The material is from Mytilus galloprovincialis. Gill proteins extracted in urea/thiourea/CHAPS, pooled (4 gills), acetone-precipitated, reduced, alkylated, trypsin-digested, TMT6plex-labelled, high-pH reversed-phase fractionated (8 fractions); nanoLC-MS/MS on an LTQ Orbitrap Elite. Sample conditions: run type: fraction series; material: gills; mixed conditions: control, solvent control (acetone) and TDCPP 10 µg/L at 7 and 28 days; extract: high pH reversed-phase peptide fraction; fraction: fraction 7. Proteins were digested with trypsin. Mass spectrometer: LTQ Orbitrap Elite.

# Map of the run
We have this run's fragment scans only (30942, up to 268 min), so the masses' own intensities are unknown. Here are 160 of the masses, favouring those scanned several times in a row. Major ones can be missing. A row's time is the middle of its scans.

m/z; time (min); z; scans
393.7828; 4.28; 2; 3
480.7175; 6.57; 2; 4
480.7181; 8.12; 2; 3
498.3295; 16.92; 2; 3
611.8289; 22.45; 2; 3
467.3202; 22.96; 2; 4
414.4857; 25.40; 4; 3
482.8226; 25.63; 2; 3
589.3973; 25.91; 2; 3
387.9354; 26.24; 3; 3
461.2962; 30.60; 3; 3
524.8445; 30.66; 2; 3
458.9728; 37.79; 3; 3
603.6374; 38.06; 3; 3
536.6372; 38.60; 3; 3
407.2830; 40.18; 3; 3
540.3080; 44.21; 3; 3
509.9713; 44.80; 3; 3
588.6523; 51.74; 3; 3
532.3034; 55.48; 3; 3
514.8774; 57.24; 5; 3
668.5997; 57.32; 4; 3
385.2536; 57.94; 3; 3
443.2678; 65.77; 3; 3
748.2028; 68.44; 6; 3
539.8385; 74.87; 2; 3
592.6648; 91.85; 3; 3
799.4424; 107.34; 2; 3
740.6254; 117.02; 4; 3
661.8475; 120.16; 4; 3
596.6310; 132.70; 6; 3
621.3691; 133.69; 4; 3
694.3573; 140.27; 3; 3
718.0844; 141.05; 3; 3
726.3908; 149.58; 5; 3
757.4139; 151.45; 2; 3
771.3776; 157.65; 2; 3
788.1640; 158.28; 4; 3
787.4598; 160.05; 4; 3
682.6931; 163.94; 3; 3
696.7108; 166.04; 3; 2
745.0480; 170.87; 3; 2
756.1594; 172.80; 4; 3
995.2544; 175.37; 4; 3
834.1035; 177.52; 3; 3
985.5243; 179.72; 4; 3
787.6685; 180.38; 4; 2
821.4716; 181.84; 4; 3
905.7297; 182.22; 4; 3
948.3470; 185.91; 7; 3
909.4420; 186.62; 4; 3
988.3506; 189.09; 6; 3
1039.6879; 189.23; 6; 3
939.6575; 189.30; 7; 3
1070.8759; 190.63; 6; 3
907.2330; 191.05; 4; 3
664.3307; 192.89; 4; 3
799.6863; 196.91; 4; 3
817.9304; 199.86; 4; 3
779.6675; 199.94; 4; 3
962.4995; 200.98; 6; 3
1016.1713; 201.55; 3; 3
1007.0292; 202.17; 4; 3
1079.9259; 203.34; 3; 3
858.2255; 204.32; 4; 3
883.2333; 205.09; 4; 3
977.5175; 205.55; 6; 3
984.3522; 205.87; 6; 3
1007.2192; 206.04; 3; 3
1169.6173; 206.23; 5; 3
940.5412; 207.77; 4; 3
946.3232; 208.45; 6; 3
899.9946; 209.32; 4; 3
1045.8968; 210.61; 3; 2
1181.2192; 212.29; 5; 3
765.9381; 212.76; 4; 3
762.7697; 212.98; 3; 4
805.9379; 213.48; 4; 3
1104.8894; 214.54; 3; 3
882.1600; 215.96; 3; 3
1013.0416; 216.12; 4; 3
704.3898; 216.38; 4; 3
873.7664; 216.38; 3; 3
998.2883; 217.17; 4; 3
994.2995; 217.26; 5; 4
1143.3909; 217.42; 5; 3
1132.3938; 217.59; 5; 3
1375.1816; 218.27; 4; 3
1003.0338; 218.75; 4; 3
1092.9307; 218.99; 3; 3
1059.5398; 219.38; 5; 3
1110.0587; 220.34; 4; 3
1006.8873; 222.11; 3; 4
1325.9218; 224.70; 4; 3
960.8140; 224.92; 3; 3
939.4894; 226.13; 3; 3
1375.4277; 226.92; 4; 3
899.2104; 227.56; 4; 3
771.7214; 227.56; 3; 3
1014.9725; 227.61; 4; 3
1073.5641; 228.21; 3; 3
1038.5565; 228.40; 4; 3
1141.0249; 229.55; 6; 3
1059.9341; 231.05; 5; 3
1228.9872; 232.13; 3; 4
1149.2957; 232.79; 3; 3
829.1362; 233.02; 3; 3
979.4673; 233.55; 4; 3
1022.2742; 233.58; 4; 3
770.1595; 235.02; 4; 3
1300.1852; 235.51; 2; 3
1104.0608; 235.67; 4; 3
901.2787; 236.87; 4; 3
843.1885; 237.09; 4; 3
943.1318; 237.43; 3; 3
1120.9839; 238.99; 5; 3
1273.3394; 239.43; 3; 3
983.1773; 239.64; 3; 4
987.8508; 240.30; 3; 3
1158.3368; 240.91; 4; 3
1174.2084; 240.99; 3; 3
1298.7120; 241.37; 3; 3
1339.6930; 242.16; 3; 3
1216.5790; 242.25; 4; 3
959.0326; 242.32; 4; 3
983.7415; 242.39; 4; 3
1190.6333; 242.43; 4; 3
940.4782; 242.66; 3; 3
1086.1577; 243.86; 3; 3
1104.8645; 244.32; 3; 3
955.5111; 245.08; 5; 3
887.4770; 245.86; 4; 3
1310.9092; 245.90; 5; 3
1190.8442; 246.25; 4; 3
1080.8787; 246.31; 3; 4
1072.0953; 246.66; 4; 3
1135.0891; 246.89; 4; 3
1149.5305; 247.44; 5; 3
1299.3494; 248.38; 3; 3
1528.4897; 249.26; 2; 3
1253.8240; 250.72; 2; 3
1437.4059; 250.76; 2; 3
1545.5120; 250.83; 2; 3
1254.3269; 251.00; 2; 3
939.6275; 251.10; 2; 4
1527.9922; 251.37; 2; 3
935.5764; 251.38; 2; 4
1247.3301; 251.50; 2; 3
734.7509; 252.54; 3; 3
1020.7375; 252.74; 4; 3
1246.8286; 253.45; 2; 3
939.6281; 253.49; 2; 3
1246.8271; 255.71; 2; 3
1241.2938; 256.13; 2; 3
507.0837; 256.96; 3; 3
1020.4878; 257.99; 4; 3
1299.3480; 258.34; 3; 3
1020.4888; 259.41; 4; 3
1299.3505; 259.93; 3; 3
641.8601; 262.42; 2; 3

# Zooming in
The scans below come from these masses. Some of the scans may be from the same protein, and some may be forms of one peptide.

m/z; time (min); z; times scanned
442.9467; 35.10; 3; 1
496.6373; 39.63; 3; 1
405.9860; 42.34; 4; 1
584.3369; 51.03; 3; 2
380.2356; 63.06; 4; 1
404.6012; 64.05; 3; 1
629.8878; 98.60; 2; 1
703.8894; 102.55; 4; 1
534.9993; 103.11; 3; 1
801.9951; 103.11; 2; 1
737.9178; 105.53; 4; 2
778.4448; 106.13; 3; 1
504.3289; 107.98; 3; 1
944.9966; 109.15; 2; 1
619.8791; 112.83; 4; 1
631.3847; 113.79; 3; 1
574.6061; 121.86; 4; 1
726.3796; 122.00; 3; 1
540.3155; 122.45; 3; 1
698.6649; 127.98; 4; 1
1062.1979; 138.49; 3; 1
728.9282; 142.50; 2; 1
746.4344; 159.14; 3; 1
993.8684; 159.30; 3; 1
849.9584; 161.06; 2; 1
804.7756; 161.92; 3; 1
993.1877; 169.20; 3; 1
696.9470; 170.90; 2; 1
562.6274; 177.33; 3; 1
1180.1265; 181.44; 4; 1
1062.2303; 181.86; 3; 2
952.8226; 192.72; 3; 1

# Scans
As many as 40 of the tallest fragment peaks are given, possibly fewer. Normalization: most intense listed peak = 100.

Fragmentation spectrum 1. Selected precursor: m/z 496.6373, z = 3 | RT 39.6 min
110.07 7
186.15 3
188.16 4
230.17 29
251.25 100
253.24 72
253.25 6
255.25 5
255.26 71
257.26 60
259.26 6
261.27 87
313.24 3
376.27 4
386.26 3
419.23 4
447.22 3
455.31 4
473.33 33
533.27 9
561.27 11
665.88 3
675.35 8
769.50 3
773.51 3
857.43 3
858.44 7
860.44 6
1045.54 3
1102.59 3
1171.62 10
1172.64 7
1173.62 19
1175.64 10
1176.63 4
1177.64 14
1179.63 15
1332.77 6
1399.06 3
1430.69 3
Ranking:
1) (+229.16)-GC(+57.02)NPK(+229.16)PK(+229.16) [probable, 90%]
Ion assignments: y2 at 473.33; whole tag at 230.17; b3 at 561.27; a3 at 533.27; y1 at 376.27; a2 at 419.23; b2 at 447.22

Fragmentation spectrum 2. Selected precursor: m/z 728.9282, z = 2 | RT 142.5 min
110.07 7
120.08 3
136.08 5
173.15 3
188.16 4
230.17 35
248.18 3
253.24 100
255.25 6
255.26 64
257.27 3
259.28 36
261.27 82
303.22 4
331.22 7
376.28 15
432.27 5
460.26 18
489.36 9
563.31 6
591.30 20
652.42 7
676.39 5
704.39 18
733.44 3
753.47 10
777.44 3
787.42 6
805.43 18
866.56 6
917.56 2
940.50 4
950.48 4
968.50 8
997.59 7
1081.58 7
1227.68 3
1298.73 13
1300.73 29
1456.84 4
Ranking:
1) (+229.16)-TEMLTYLK(+229.16) [secure, 99%]
Ion assignments: whole tag at 230.17; b3 at 591.30; b4 at 704.39; b2 at 460.26; b5 at 805.43; y1 at 376.28; y4 at 753.47; y2 at 489.36; b6 at 968.50; b1 at 331.22; y3 at 652.42; b7 at 1081.58; y6 at 997.59; b5-18 at 787.42; y5 at 866.56; a3 at 563.31; a2 at 432.27; a4 at 676.39; imm Y at 136.08; prec at 1456.84; a1 at 303.22; a6 at 940.50; b6-18 at 950.48; a5 at 777.44

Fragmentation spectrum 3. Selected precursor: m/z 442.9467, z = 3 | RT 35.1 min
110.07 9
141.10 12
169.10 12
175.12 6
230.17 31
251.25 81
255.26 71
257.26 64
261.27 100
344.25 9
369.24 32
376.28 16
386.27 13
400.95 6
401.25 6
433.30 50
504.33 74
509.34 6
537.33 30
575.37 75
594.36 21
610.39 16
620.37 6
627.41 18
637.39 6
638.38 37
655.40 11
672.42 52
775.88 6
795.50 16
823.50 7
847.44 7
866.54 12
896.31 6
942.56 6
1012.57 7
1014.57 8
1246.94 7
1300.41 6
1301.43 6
Ranking:
1) (+229.16)-RPATPAAGK(+229.16) [secure, 99%]
Ion assignments: y4 at 575.37; y3 at 504.33; y5 at 672.42; y2 at 433.30; b4-17 at 638.38; whole tag at 230.17; b3-17 at 537.33; a4 at 627.41; a6 at 795.50; y1 at 376.28; b1 at 386.27; b4 at 655.40; b6 at 823.50

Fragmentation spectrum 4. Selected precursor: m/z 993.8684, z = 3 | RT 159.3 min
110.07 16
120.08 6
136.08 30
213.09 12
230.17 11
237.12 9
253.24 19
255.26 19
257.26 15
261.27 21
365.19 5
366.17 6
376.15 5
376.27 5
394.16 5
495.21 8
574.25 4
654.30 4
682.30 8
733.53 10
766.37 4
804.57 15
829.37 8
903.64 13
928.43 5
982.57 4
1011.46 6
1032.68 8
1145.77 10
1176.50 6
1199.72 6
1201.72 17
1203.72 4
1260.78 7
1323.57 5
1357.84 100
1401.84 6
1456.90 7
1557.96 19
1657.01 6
Ranking:
1) (+42.01)-STYTPGTHSMAFVTVPDLEVAK(+229.16)K(+229.16) [secure, 99%]
Ion assignments: y8 at 1357.84; imm Y at 136.08; y10 at 1557.96; imm H at 110.07; y3 at 804.57; y4 at 903.64; b2-18 at 213.09; whole tag at 230.17; y2 at 733.53; y6 at 1145.77; y5 at 1032.68; b4 at 495.21; y9 at 1456.90; b11 at 1176.50; y11 at 1657.01; imm F at 120.08; a3 at 366.17; b3 at 394.16; b12 at 1323.57; b3-18 at 376.15; y1 at 376.27; b5-18 at 574.25

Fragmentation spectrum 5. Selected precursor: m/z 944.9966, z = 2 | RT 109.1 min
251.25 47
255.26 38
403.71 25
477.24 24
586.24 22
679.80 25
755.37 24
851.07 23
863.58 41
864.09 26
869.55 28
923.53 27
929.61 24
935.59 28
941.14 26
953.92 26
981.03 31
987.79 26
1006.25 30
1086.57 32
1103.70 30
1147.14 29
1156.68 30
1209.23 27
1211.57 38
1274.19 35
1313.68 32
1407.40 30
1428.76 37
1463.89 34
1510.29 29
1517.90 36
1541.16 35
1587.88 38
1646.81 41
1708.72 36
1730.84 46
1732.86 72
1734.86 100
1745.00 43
Ranking:
1) (+229.16)-C(+57.02)SVLNNVGVGNSNIGR [uncertain, 60%]
Ion assignments: y13 at 1313.68; y11 at 1086.57; b2 at 477.24

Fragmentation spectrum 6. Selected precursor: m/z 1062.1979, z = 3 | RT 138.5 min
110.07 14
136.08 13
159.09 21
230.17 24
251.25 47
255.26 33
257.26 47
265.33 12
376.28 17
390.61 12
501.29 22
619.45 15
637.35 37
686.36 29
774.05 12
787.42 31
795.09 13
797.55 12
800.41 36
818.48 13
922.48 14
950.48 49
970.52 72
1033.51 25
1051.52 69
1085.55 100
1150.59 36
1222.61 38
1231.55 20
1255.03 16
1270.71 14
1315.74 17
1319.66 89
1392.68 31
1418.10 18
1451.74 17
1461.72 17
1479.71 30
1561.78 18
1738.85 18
Ranking:
1) (+229.16)-VGDGQTYTVQNSVWTPHDGLYTC(+57.02)K(+229.16) [secure, 99%]
Ion assignments: y7 at 1085.55; y9 at 1319.66; y6 at 970.52; b8 at 1051.52; b7 at 950.48; y8 at 1222.61; y3 at 637.35; y4 at 800.41; b9 at 1150.59; b11 at 1392.68; b6 at 787.42; b12 at 1479.71; b5 at 686.36; b8-18 at 1033.51; whole tag at 230.17; b3 at 501.29; imm W at 159.09; b13-17 at 1561.78; y1 at 376.28; b12-18 at 1461.72; a12 at 1451.74; a7 at 922.48; imm H at 110.07; imm Y at 136.08

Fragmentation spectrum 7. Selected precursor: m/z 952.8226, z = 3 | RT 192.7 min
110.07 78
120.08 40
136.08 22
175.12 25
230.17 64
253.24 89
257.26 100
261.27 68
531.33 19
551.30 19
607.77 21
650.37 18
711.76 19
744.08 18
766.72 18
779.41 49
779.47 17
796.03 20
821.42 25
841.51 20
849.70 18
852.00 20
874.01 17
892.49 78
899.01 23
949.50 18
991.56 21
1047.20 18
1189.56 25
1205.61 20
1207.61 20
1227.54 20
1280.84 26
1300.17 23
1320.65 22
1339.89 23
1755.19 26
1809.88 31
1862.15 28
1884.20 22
Ranking:
1) (+229.16)-YGTVELVC(+57.02)TITANPAANTVQWYR [probable, 90%]
Ion assignments: b6 at 892.49; whole tag at 230.17; b5 at 779.41; y1 at 175.12; imm Y at 136.08; b7 at 991.56; y10 at 1205.61; b3 at 551.30; b4 at 650.37

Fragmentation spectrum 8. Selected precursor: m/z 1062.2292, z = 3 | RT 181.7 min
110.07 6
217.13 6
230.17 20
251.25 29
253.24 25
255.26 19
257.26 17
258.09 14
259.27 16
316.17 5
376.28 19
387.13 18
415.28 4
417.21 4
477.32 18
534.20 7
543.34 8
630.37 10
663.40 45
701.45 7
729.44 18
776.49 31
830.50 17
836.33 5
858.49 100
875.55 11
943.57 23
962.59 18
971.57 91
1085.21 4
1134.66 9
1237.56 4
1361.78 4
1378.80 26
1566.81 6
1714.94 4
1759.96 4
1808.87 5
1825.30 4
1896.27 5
Ranking:
1) K(+229.16)GQSVEIPC(+57.02)EFTSNPFATSVIWTK(+229.16) [secure, 98%]
Ion assignments: b6 at 858.49; b7 at 971.57; y3 at 663.40; y4 at 776.49; y10 at 1378.80; a7 at 943.57; whole tag at 230.17; y1 at 376.28; y2 at 477.32; y6 at 962.59; internal PC(+57.02)E at 387.13; b5 at 729.44; a6 at 830.50; internal PC(+57.02) at 258.09; y5 at 875.55; b4 at 630.37; y8 at 1134.66; b3 at 543.34; internal PC(+57.02)EF at 534.20; a5 at 701.45; internal PFA at 316.17; b2 at 415.28; internal PFAT at 417.21; y10-17 at 1361.78

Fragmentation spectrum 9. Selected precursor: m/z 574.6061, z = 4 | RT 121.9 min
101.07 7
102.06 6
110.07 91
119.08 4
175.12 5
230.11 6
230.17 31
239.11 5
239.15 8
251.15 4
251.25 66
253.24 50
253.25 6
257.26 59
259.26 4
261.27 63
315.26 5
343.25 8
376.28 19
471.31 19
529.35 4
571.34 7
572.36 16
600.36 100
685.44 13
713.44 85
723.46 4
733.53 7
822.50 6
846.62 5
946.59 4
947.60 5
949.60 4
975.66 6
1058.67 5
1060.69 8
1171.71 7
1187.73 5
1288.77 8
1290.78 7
Ranking:
1) (+229.16)-LQELHTQLQELK(+229.16)K(+229.16) [secure, 99%]
Ion assignments: b3 at 600.36; imm H at 110.07; b4 at 713.44; whole tag at 230.17; b2 at 471.31; y1 at 376.28; a3 at 572.36; a4 at 685.44; b1 at 343.25; imm Q at 101.07; y2 at 733.53; y4 at 975.66; imm E at 102.06; internal TQ at 230.11; y3 at 846.62; a1 at 315.26; internal HT at 239.11; internal LH at 251.15; y8^2+ at 723.46

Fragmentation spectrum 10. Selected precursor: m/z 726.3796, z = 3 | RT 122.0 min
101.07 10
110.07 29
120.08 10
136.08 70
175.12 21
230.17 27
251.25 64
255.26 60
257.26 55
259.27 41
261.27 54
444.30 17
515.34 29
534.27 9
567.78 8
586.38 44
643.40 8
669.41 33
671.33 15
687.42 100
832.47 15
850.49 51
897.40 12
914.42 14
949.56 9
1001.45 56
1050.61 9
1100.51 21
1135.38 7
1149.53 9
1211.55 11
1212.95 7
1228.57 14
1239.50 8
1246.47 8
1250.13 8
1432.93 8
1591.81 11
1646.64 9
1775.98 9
Ranking:
1) (+229.16)-TIAGTYVQISNEHLMDR [probable, 90%]
Ion assignments: imm Y at 136.08; y8 at 1001.45; b3 at 515.34; imm H at 110.07; whole tag at 230.17; y1 at 175.12; b2 at 444.30; y5 at 671.33; y7 at 914.42; y7-17 at 897.40; imm Q at 101.07; y4 at 534.27

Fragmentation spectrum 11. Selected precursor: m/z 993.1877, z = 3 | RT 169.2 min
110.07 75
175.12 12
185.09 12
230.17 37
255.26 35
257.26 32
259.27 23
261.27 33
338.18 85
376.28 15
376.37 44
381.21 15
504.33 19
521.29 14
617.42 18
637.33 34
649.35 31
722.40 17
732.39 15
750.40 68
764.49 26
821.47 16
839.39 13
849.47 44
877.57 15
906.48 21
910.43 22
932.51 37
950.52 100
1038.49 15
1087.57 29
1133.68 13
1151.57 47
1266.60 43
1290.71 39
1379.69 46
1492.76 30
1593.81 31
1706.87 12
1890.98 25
Ranking:
1) (+229.16)-YQGATVTHPSLTILDLQASDIADYR [secure, 99%]
Ion assignments: b7 at 950.52; y2 at 338.18; imm H at 110.07; b5 at 750.40; y10 at 1151.57; y12 at 1379.69; b6 at 849.47; y11 at 1266.60; whole tag at 230.17; b7-18 at 932.51; y5 at 637.33; b4 at 649.35; y14 at 1593.81; y13 at 1492.76; b8 at 1087.57; y17 at 1890.98; y8 at 910.43; a5 at 722.40; a6 at 821.47; b5-18 at 732.39; y9 at 1038.49; b2 at 521.29; y7 at 839.39; internal PS at 185.09; y1 at 175.12

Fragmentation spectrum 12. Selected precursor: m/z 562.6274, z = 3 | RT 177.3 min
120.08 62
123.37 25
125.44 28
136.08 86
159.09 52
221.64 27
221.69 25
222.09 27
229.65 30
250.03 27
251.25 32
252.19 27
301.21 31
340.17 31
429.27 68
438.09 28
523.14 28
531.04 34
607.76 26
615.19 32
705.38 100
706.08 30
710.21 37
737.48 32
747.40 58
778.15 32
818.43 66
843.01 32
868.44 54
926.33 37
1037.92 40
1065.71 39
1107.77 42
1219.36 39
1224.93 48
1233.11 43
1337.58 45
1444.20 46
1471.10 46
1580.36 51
Ranking:
1) (+229.16)-AQFEYAWC(+57.02)LIR [secure, 99%]
Ion assignments: b4 at 705.38; imm Y at 136.08; b2 at 429.27; y6 at 818.43; imm F at 120.08; y5 at 747.40; b5 at 868.44; imm W at 159.09; b1 at 301.21

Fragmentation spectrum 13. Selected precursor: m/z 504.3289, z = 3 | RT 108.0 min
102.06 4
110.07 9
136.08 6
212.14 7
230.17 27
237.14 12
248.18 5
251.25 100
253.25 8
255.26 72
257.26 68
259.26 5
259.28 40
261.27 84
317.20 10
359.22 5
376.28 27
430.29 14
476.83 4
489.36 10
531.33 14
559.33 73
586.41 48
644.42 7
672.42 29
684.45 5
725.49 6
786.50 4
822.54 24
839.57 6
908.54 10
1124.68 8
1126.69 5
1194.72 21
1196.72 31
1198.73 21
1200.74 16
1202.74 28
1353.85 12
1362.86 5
Ranking:
1) (+229.16)-SLEIPRPIK(+229.16) [secure, 99%]
Ion assignments: b3 at 559.33; y3 at 586.41; b4 at 672.42; whole tag at 230.17; y1 at 376.28; y5-17 at 822.54; b2 at 430.29; a3 at 531.33; y2 at 489.36; b6-17 at 908.54; b1 at 317.20; a4 at 644.42; y5 at 839.57; y4-17 at 725.49; y6^2+ at 476.83; imm E at 102.06

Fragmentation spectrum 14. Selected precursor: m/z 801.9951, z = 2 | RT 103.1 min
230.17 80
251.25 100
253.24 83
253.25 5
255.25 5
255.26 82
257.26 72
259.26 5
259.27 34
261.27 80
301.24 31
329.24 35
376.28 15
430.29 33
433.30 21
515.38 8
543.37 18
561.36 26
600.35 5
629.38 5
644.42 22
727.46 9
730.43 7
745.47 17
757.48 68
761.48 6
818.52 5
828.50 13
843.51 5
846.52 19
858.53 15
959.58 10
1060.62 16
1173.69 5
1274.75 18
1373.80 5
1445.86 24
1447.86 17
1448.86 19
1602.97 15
Ranking:
1) (+229.16)-VTITTTPVQGK(+229.16) [secure, 99%]
Ion assignments: whole tag at 230.17; y5 at 757.48; b1 at 329.24; b2 at 430.29; a1 at 301.24; y3 at 561.36; b4 at 644.42; y2 at 433.30; b6 at 846.52; b3 at 543.37; y10 at 1274.75; b5 at 745.47; y8 at 1060.62; y6 at 858.53; y1 at 376.28; b6-18 at 828.50; y7 at 959.58; b5-18 at 727.46; a3 at 515.38; a6 at 818.52

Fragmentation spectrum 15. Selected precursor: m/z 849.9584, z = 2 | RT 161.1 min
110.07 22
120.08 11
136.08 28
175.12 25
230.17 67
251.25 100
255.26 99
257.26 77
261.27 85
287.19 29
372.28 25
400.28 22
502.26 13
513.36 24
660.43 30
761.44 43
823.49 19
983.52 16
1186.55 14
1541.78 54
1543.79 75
Ranking:
1) (+229.16)-GILFYC(+57.02)ITPTER [secure, 99%]
Ion assignments: whole tag at 230.17; b4 at 660.43; b1 at 287.19; imm Y at 136.08; y1 at 175.12; a2 at 372.28; b3 at 513.36; b2 at 400.28; b5 at 823.49; b6 at 983.52; y9 at 1186.55; y4 at 502.26; imm F at 120.08

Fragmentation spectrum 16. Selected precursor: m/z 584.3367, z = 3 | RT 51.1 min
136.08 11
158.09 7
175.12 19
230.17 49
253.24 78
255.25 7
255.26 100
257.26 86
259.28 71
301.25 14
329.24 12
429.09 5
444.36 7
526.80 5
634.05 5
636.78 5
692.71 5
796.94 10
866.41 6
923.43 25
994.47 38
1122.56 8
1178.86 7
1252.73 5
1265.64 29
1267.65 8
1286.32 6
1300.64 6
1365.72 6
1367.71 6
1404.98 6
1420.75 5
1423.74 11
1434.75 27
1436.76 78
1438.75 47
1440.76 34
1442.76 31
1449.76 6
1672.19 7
Ranking:
1) (+229.16)-VAK(+229.16)AGGANYGTGAR [probable, 90%]
Ion assignments: whole tag at 230.17; y11 at 994.47; y10 at 923.43; y1 at 175.12; a1 at 301.25; b1 at 329.24; imm Y at 136.08; y1-17 at 158.09; y9 at 866.41

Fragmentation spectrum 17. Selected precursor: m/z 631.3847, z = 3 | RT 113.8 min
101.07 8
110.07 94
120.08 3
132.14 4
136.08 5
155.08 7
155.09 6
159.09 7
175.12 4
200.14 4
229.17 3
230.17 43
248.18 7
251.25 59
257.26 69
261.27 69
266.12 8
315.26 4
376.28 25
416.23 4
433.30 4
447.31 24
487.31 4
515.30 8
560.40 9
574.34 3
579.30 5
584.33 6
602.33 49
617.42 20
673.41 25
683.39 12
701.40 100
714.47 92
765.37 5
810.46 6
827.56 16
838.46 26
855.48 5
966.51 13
Ranking:
1) (+229.16)-EGVSVHQVLPGIAK(+229.16) [secure, 99%]
Ion assignments: b5 at 701.40; imm H at 110.07; y5 at 714.47; b4 at 602.33; whole tag at 230.17; b6 at 838.46; y1 at 376.28; a5 at 673.41; y2 at 447.31; y4 at 617.42; y6 at 827.56; b5-18 at 683.39; y3 at 560.40; internal HQ at 266.12; imm Q at 101.07; b3 at 515.30; internal PG at 155.08; b4-18 at 584.33; a6 at 810.46; b2 at 416.23; a3 at 487.31; a4 at 574.34

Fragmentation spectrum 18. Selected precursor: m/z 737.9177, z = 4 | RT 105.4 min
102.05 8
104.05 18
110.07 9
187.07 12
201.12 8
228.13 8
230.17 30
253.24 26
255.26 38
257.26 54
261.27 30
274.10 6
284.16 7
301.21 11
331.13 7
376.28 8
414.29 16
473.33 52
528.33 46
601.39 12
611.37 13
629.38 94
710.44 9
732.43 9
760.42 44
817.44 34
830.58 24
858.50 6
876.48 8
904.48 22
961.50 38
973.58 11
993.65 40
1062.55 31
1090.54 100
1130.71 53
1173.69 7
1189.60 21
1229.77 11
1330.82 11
Ranking:
1) (+229.16)-AINTMGSGEVQTTVTVHYK(+229.16)PK(+229.16) [secure, 99%]
Ion assignments: b9 at 1090.54; b4 at 629.38; y5 at 1130.71; y2 at 473.33; b3 at 528.33; b5 at 760.42; y4 at 993.65; b8 at 961.50; b6 at 817.44; a9 at 1062.55; whole tag at 230.17; y3 at 830.58; b7 at 904.48; b10 at 1189.60; imm M at 104.05; b2 at 414.29; b4-18 at 611.37; a4 at 601.39; internal GE at 187.07; b1 at 301.21; y6 at 1229.77; y7 at 1330.82; a5 at 732.43; imm H at 110.07; y1 at 376.28; internal TV at 201.12; internal IN at 228.13; a7 at 876.48; imm E at 102.05; internal GSGE at 331.13; internal SGE at 274.10

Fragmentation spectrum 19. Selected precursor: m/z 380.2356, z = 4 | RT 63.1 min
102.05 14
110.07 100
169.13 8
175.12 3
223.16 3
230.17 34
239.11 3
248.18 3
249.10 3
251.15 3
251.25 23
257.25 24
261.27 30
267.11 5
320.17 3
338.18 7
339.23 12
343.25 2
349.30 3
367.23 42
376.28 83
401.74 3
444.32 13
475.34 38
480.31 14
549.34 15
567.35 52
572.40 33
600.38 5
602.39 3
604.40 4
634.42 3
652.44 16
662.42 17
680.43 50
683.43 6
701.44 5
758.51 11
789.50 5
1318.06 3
Ranking:
1) (+229.16)-HISLHEPVK(+229.16) [secure, 99%]
Ion assignments: imm H at 110.07; y1 at 376.28; b3 at 567.35; b4 at 680.43; b1 at 367.23; y2 at 475.34; whole tag at 230.17; y3 at 572.40; b4-18 at 662.42; a4 at 652.44; b3-18 at 549.34; b2 at 480.31; imm E at 102.05; a1 at 339.23; internal SLH at 338.18; y4-18 at 683.43; internal HE at 267.11; y4 at 701.44; internal LH-28 at 223.16; internal HE-18 at 249.10; internal LH at 251.15; internal HE-28 at 239.11; internal SLH-18 at 320.17

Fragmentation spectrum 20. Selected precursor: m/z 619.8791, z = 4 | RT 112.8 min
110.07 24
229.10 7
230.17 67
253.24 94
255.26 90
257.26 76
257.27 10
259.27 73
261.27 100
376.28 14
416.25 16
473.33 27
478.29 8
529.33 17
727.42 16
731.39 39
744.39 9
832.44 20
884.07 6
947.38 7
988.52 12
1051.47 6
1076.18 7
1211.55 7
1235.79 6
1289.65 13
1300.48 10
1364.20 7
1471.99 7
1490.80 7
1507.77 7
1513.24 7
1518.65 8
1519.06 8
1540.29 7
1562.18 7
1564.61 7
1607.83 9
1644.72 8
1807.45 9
Ranking:
1) (+229.16)-WISDTVGVSDK(+229.16)K(+229.16)PK(+229.16) [secure, 99%]
Ion assignments: whole tag at 230.17; b4 at 731.39; y2 at 473.33; b5 at 832.44; b2 at 529.33; b1 at 416.25; y1 at 376.28; b10 at 1289.65; b7 at 988.52

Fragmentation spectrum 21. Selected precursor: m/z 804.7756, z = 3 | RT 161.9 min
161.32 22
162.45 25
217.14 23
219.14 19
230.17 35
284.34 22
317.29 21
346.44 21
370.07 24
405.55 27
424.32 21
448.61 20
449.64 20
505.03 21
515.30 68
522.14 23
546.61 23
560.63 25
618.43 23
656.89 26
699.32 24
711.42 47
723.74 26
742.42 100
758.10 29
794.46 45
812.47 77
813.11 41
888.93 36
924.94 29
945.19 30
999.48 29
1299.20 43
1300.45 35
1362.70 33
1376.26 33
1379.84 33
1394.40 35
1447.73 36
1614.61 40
Ranking:
1) (+229.16)-LGDPVTITC(+57.02)VVTANPGATQIR [uncertain, 60%]
Ion assignments: y7 at 742.42; b6 at 812.47; b3 at 515.30; b5 at 711.42; b6-18 at 794.46; whole tag at 230.17

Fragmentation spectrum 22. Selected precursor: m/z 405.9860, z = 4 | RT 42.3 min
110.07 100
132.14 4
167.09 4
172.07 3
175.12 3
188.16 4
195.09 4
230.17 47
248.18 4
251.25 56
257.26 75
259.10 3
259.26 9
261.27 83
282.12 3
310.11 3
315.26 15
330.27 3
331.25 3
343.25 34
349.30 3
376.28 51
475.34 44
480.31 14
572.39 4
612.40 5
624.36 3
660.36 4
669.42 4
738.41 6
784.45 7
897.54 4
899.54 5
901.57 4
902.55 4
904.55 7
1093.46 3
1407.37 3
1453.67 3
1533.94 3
Ranking:
1) (+229.16)-LHSGNVDGHVK(+229.16) [secure, 99%]
Ion assignments: imm H at 110.07; y1 at 376.28; whole tag at 230.17; y2 at 475.34; b1 at 343.25; a1 at 315.26; b2 at 480.31; y5 at 784.45; b5 at 738.41; y3 at 612.40; internal GH-28 at 167.09; internal GH at 195.09; y4 at 669.42; internal SGN at 259.10; b4 at 624.36; internal GN at 172.07; internal DGH at 310.11; internal HSG at 282.12

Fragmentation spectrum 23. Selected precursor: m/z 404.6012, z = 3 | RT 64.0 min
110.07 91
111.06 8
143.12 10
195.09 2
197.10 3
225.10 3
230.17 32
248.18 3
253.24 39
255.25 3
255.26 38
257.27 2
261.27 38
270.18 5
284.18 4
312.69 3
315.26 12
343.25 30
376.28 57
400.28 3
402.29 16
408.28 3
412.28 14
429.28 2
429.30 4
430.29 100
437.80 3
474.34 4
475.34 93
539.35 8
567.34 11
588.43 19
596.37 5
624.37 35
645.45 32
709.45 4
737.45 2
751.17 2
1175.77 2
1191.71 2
Ranking:
1) (+229.16)-LSHGIVK(+229.16) [secure, 99%]
Ion assignments: b2 at 430.29; y2 at 475.34; imm H at 110.07; y1 at 376.28; b4 at 624.37; y4 at 645.45; whole tag at 230.17; b1 at 343.25; y3 at 588.43; a2 at 402.29; b2-18 at 412.28; a1 at 315.26; b3 at 567.34; a3 at 539.35; a4 at 596.37; internal GIV at 270.18; a5 at 709.45; b3^2+ at 284.18; b4^2+ at 312.69; internal SH-28 at 197.10; internal SH at 225.10; b5 at 737.45; internal HG at 195.09

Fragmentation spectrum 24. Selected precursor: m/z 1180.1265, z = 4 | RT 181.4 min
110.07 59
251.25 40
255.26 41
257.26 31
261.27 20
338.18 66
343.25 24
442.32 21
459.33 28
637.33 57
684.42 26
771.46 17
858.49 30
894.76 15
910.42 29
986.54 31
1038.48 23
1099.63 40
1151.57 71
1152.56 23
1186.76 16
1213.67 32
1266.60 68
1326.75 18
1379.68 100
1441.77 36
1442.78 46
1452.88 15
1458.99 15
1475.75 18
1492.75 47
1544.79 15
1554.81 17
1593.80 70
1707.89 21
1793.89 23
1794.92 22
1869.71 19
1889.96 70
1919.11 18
Relative to scan 11, the neutral mass is about 1739.94 Da heavier. Shared peaks include scan 11's y5, y8, y9, y10, y11, y12, y13 and y14.
Ranking:
1) (+229.16)-IVGGQSSQLNLN(+0.98)GNK(+229.16)YQGATVTHPSLTILDLQASDIADYR [favoured, 70%]
2) (+229.16)-IVGGQSSQLNLNGN(+0.98)K(+229.16)YQGATVTHPSLTILDLQASDIADYR [outside chance, 15%]
Ion assignments under the best match: y12 at 1379.68; y10 at 1151.57; y14 at 1593.80; y11 at 1266.60; y2 at 338.18; imm H at 110.07; y5 at 637.33; y13 at 1492.75; b12 iso1 at 1442.78; b9 at 1099.63; b12 at 1441.77; b10 at 1213.67; b8 at 986.54; b7 at 858.49; y8 at 910.42; b5 at 684.42; b1 at 343.25; y9 at 1038.48; b2 at 442.32; b11 at 1326.75; y13-17 at 1475.75; b6 at 771.46; y26-17^2+ at 1544.79

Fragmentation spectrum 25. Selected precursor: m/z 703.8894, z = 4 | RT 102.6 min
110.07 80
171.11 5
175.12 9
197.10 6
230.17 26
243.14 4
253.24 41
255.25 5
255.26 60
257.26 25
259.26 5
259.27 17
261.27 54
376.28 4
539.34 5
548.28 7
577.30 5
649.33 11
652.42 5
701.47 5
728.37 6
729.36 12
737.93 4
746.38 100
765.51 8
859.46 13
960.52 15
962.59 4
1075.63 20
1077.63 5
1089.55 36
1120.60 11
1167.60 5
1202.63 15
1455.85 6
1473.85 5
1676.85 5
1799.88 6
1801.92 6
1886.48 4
Ranking:
1) (+229.16)-K(+229.16)NPYNPTLSHLETIPTTTGNR [secure, 99%]
Ion assignments: y7 at 746.38; imm H at 110.07; y10 at 1089.55; whole tag at 230.17; b5 at 1075.63; y11 at 1202.63; y9 at 960.52; y8 at 859.46; y7-17 at 729.36; y6 at 649.33; y1 at 175.12; y5 at 548.28; b9-18 at 1455.85; y7-18 at 728.37; b2 at 701.47; b9 at 1473.85; internal LE at 243.14

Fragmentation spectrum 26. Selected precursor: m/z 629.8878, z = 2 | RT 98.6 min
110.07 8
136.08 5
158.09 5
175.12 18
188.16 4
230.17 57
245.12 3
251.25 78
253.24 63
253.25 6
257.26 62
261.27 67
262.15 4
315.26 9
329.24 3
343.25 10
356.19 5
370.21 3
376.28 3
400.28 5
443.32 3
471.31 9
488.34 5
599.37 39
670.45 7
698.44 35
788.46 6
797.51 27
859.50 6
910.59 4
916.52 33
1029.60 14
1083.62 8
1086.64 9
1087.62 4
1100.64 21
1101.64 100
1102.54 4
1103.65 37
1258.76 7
Ranking:
1) (+229.16)-LGAQVVISSR [secure, 99%]
Ion assignments: whole tag at 230.17; b4 at 599.37; b5 at 698.44; y9 at 916.52; b6 at 797.51; y1 at 175.12; b1 at 343.25; a1 at 315.26; b3 at 471.31; prec at 1258.76; a5 at 670.45; y7 at 788.46; y8 at 859.50; b2 at 400.28; internal GAQV at 356.19; y1-17 at 158.09; b7 at 910.59; y2 at 262.15; y2-17 at 245.12; a3 at 443.32

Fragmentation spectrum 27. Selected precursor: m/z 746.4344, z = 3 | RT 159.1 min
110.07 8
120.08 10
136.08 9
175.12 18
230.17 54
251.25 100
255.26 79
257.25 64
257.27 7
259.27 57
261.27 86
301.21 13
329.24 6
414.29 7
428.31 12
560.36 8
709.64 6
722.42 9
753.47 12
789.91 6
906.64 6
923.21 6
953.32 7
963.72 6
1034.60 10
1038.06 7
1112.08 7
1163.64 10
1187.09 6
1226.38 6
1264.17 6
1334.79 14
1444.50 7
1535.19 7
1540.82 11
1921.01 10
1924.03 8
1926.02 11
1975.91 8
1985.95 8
Ranking:
1) (+229.16)-AIESSK(+229.16)ENVVAYLISR [probable, 90%]
Ion assignments: whole tag at 230.17; y1 at 175.12; b1 at 301.21; y10 at 1163.64; y9 at 1034.60; imm Y at 136.08; y6 at 722.42; b2 at 414.29

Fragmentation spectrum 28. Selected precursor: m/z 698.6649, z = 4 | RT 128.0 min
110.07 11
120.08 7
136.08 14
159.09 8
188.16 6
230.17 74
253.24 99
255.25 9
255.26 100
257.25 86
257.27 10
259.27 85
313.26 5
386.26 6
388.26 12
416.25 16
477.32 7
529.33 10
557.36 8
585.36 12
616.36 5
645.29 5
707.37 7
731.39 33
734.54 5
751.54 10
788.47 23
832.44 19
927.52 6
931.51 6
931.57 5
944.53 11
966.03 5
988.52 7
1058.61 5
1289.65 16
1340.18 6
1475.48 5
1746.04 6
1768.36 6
Compared with scan 20, the neutral mass is about 315.14 Da heavier. The peaks in common include scan 20's b1, b2, b4, b5, b7 and b10. Shifted by that mass: that scan's y2 to 788.47 (y5 here).
Ranking:
1) (+229.16)-WISDTVGVSDK(+229.16)K(+229.16)PK(+229.16)LDS [secure, 99%]
Ion assignments: whole tag at 230.17; b4 at 731.39; y5 at 788.47; b5 at 832.44; b10 at 1289.65; b1 at 416.25; a1 at 388.26; b2 at 529.33; imm W at 159.09; b7 at 988.52; b6 at 931.51; b3 at 616.36

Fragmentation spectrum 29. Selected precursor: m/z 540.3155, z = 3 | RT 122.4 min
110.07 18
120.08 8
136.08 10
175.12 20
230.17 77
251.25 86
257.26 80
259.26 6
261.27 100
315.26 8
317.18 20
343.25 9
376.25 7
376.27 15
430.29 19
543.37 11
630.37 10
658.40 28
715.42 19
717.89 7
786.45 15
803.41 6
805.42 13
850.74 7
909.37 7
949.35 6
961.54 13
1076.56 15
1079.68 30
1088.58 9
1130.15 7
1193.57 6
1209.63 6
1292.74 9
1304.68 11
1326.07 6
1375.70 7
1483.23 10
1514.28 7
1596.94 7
Ranking:
1) (+229.16)-LSLN(+0.98)GAWDK(+229.16)R [secure, 99%]
Ion assignments: whole tag at 230.17; b4 at 658.40; y1 at 175.12; b5 at 715.42; b2 at 430.29; b6 at 786.45; y7 at 1076.56; y6 at 961.54; b3 at 543.37; y3-17 at 630.37; b1 at 343.25; a1 at 315.26

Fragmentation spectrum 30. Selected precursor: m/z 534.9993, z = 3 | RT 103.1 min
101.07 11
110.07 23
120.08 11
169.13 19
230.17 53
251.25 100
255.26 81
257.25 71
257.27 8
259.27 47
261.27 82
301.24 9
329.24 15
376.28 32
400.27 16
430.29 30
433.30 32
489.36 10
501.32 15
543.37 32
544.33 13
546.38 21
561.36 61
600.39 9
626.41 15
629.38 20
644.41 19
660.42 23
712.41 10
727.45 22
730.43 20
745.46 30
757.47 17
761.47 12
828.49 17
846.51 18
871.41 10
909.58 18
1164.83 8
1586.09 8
Same neutral mass as scan 14, at another charge and at about the same time. The peaks in common include that scan's b3, b4, b5, b6, y1, y2, y3 and y5.
Ranking:
1) (+229.16)-VTITTTPVQGK(+229.16) [secure, 99%]
Ion assignments: y3 at 561.36; whole tag at 230.17; y2 at 433.30; y1 at 376.28; b3 at 543.37; b5 at 745.46; b2 at 430.29; y4 at 660.42; b5-18 at 727.45; b4 at 644.41; b6 at 846.51; b6-18 at 828.49; y5 at 757.47; b4-18 at 626.41; b1 at 329.24; y3-17 at 544.33; imm Q at 101.07; a1 at 301.24

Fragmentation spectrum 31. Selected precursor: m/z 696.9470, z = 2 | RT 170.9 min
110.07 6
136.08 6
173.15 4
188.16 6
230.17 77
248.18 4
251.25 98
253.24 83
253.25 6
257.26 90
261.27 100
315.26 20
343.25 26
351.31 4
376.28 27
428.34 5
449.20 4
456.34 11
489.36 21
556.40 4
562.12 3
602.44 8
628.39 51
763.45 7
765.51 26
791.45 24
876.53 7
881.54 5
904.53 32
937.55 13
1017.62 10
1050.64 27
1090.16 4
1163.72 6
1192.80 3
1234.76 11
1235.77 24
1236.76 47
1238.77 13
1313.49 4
Ranking:
1) (+229.16)-LLGDYLLK(+229.16) [secure, 99%]
Ion assignments: whole tag at 230.17; b4 at 628.39; b6 at 904.53; y1 at 376.28; y7 at 1050.64; y4 at 765.51; b1 at 343.25; b5 at 791.45; y2 at 489.36; a1 at 315.26; y6 at 937.55; b2 at 456.34; b7 at 1017.62; y3 at 602.44; a5 at 763.45; imm Y at 136.08; a2 at 428.34; internal LGDY at 449.20

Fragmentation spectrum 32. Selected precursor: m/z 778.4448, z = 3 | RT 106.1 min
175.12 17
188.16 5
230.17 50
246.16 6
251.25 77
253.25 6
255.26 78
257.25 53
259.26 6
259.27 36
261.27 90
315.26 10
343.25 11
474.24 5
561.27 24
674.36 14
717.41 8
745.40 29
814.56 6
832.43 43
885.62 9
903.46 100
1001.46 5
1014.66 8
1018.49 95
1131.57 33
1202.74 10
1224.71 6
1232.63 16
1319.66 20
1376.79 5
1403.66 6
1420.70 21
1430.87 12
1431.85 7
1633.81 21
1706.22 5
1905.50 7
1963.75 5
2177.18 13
Ranking:
1) (+229.16)-IK(+229.16)GGVTSTIDASAISNNAR [secure, 99%]
Ion assignments: y9 at 903.46; y10 at 1018.49; whole tag at 230.17; y8 at 832.43; y11 at 1131.57; y7 at 745.40; y5 at 561.27; y14 at 1420.70; y17 at 1633.81; y13 at 1319.66; y1 at 175.12; y12 at 1232.63; y6 at 674.36; b10 at 1430.87; b1 at 343.25; b8 at 1202.74; a1 at 315.26; b4 at 814.56; y2 at 246.16; y10-17 at 1001.46; y4 at 474.24

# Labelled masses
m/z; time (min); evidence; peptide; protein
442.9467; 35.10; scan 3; (+229.16)-RPATPAAGK(+229.16); Delta(14)-sterol reductase (A0A8B6EUR7)
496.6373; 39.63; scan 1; (+229.16)-GC(+57.02)NPK(+229.16)PK(+229.16); EF-hand domain-containing protein (A0A8B6G4C5)
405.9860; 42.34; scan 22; (+229.16)-LHSGNVDGHVK(+229.16); Uncharacterized protein (A0A8B6G3W0)
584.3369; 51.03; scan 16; (+229.16)-VAK(+229.16)AGGANYGTGAR; ADF-H domain-containing protein (A0A8B6CBH0)
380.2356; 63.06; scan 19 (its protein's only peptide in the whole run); (+229.16)-HISLHEPVK(+229.16); Sarcolemmal membrane-associated protein (A0A8B6FWP6) (rests on one peptide)
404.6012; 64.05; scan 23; (+229.16)-LSHGIVK(+229.16); Periplasmic divalent cation tolerance protein (A0A8B6HSX7)
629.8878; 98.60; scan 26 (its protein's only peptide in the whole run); (+229.16)-LGAQVVISSR; 2,4-dienoyl-CoA reductase, mitochondrial (A0A8B6EFJ6) (rests on one peptide)
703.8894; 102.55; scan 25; (+229.16)-K(+229.16)NPYNPTLSHLETIPTTTGNR; Delta(14)-sterol reductase (A0A8B6EUR7)
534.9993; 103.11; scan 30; (+229.16)-VTITTTPVQGK(+229.16); Hemicentin (A0A8B6GHQ6)
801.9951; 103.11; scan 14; (+229.16)-VTITTTPVQGK(+229.16); Hemicentin (A0A8B6GHQ6)
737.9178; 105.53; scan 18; (+229.16)-AINTMGSGEVQTTVTVHYK(+229.16)PK(+229.16); a variant or close relative of Hemicentin (A0A8B6GHQ6)
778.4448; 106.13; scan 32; (+229.16)-IK(+229.16)GGVTSTIDASAISNNAR; Hemicentin (A0A8B6GHQ6)
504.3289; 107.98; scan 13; (+229.16)-SLEIPRPIK(+229.16); Splicing factor U2AF subunit (A0A8B6BYF1)
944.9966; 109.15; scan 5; (+229.16)-C(+57.02)SVLNNVGVGNSNIGR (uncertain); Hemicentin (A0A8B6GHQ6), if the peptide is right
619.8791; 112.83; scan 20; (+229.16)-WISDTVGVSDK(+229.16)K(+229.16)PK(+229.16); Periplasmic divalent cation tolerance protein (A0A8B6HSX7)
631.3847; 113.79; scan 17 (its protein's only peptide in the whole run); (+229.16)-EGVSVHQVLPGIAK(+229.16); Uncharacterized protein (A0A8B6GGM7) (rests on one peptide)
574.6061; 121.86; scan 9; (+229.16)-LQELHTQLQELK(+229.16)K(+229.16); Spectrin beta (A0A8B6ERW8)
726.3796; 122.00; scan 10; (+229.16)-TIAGTYVQISNEHLMDR; Uncharacterized protein (A0A8B6G3W0)
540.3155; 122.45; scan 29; (+229.16)-LSLN(+0.98)GAWDK(+229.16)R; Spectrin beta (A0A8B6ERW8)
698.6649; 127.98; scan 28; (+229.16)-WISDTVGVSDK(+229.16)K(+229.16)PK(+229.16)LDS; Periplasmic divalent cation tolerance protein (A0A8B6HSX7)
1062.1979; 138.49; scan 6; (+229.16)-VGDGQTYTVQNSVWTPHDGLYTC(+57.02)K(+229.16); Hemicentin (A0A8B6GHQ6)
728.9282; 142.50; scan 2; (+229.16)-TEMLTYLK(+229.16); EF-hand domain-containing protein (A0A8B6GZJ6)
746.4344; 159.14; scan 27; (+229.16)-AIESSK(+229.16)ENVVAYLISR; EF-hand domain-containing protein (A0A8B6G4C5)
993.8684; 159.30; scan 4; (+42.01)-STYTPGTHSMAFVTVPDLEVAK(+229.16)K(+229.16); Periplasmic divalent cation tolerance protein (A0A8B6HSX7)
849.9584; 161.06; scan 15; (+229.16)-GILFYC(+57.02)ITPTER; EF-hand domain-containing protein (A0A8B6G4C5)
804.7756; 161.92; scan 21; (+229.16)-LGDPVTITC(+57.02)VVTANPGATQIR (uncertain); Hemicentin (A0A8B6GHQ6), if the peptide is right
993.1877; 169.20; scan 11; (+229.16)-YQGATVTHPSLTILDLQASDIADYR; Hemicentin (A0A8B6GHQ6)
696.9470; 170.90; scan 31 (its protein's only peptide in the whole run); (+229.16)-LLGDYLLK(+229.16); Sjoegren syndrome/scleroderma autoantigen 1 (A0A8B6GMR4) (rests on one peptide)
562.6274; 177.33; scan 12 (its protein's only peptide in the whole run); (+229.16)-AQFEYAWC(+57.02)LIR; Mitochondrial fission 1 protein (A0A8B6H8V1) (rests on one peptide)
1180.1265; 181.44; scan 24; (+229.16)-IVGGQSSQLNLN(+0.98)GNK(+229.16)YQGATVTHPSLTILDLQASDIADYR (uncertain); Hemicentin (A0A8B6GHQ6)
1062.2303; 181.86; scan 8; K(+229.16)GQSVEIPC(+57.02)EFTSNPFATSVIWTK(+229.16); Hemicentin (A0A8B6GHQ6)
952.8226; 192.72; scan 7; (+229.16)-YGTVELVC(+57.02)TITANPAANTVQWYR; Hemicentin (A0A8B6GHQ6)

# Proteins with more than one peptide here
- Scans 1, 15 and 27: 3 peptides of EF-hand domain-containing protein (MGAL_10B019605, A0A8B6G4C5). These scans cover residues 116-127, 274-280 and 594-609 of its 803 residues.
- Scans 3 and 25: 2 peptides of Delta(14)-sterol reductase (MGAL_10B007128, A0A8B6EUR7). These scans cover residues 64-72 and 426-446 of its 528 residues.
- Scans 4, 20, 23 and 28: 4 peptides of Periplasmic divalent cation tolerance protein (MGAL_10B025491, A0A8B6HSX7). These scans cover residues 31-60 and 133-149 of its 149 residues.
- Scans 6, 7, 8, 11, 14, 18, 24, 30 and 32: 8 peptides of Hemicentin (MGAL_10B052986, A0A8B6GHQ6) or of its close relatives. Scans 5 and 21 may belong here too.
- Scans 9 and 29: 2 peptides of Spectrin beta (MGAL_10B013997, A0A8B6ERW8). These scans cover residues 798-807 and 1213-1225 of its 1383 residues.
- Scans 10 and 22: 2 peptides of Uncharacterized protein (MGAL_10B076708, A0A8B6G3W0). These scans cover residues 107-117 and 590-606 of its 1053 residues.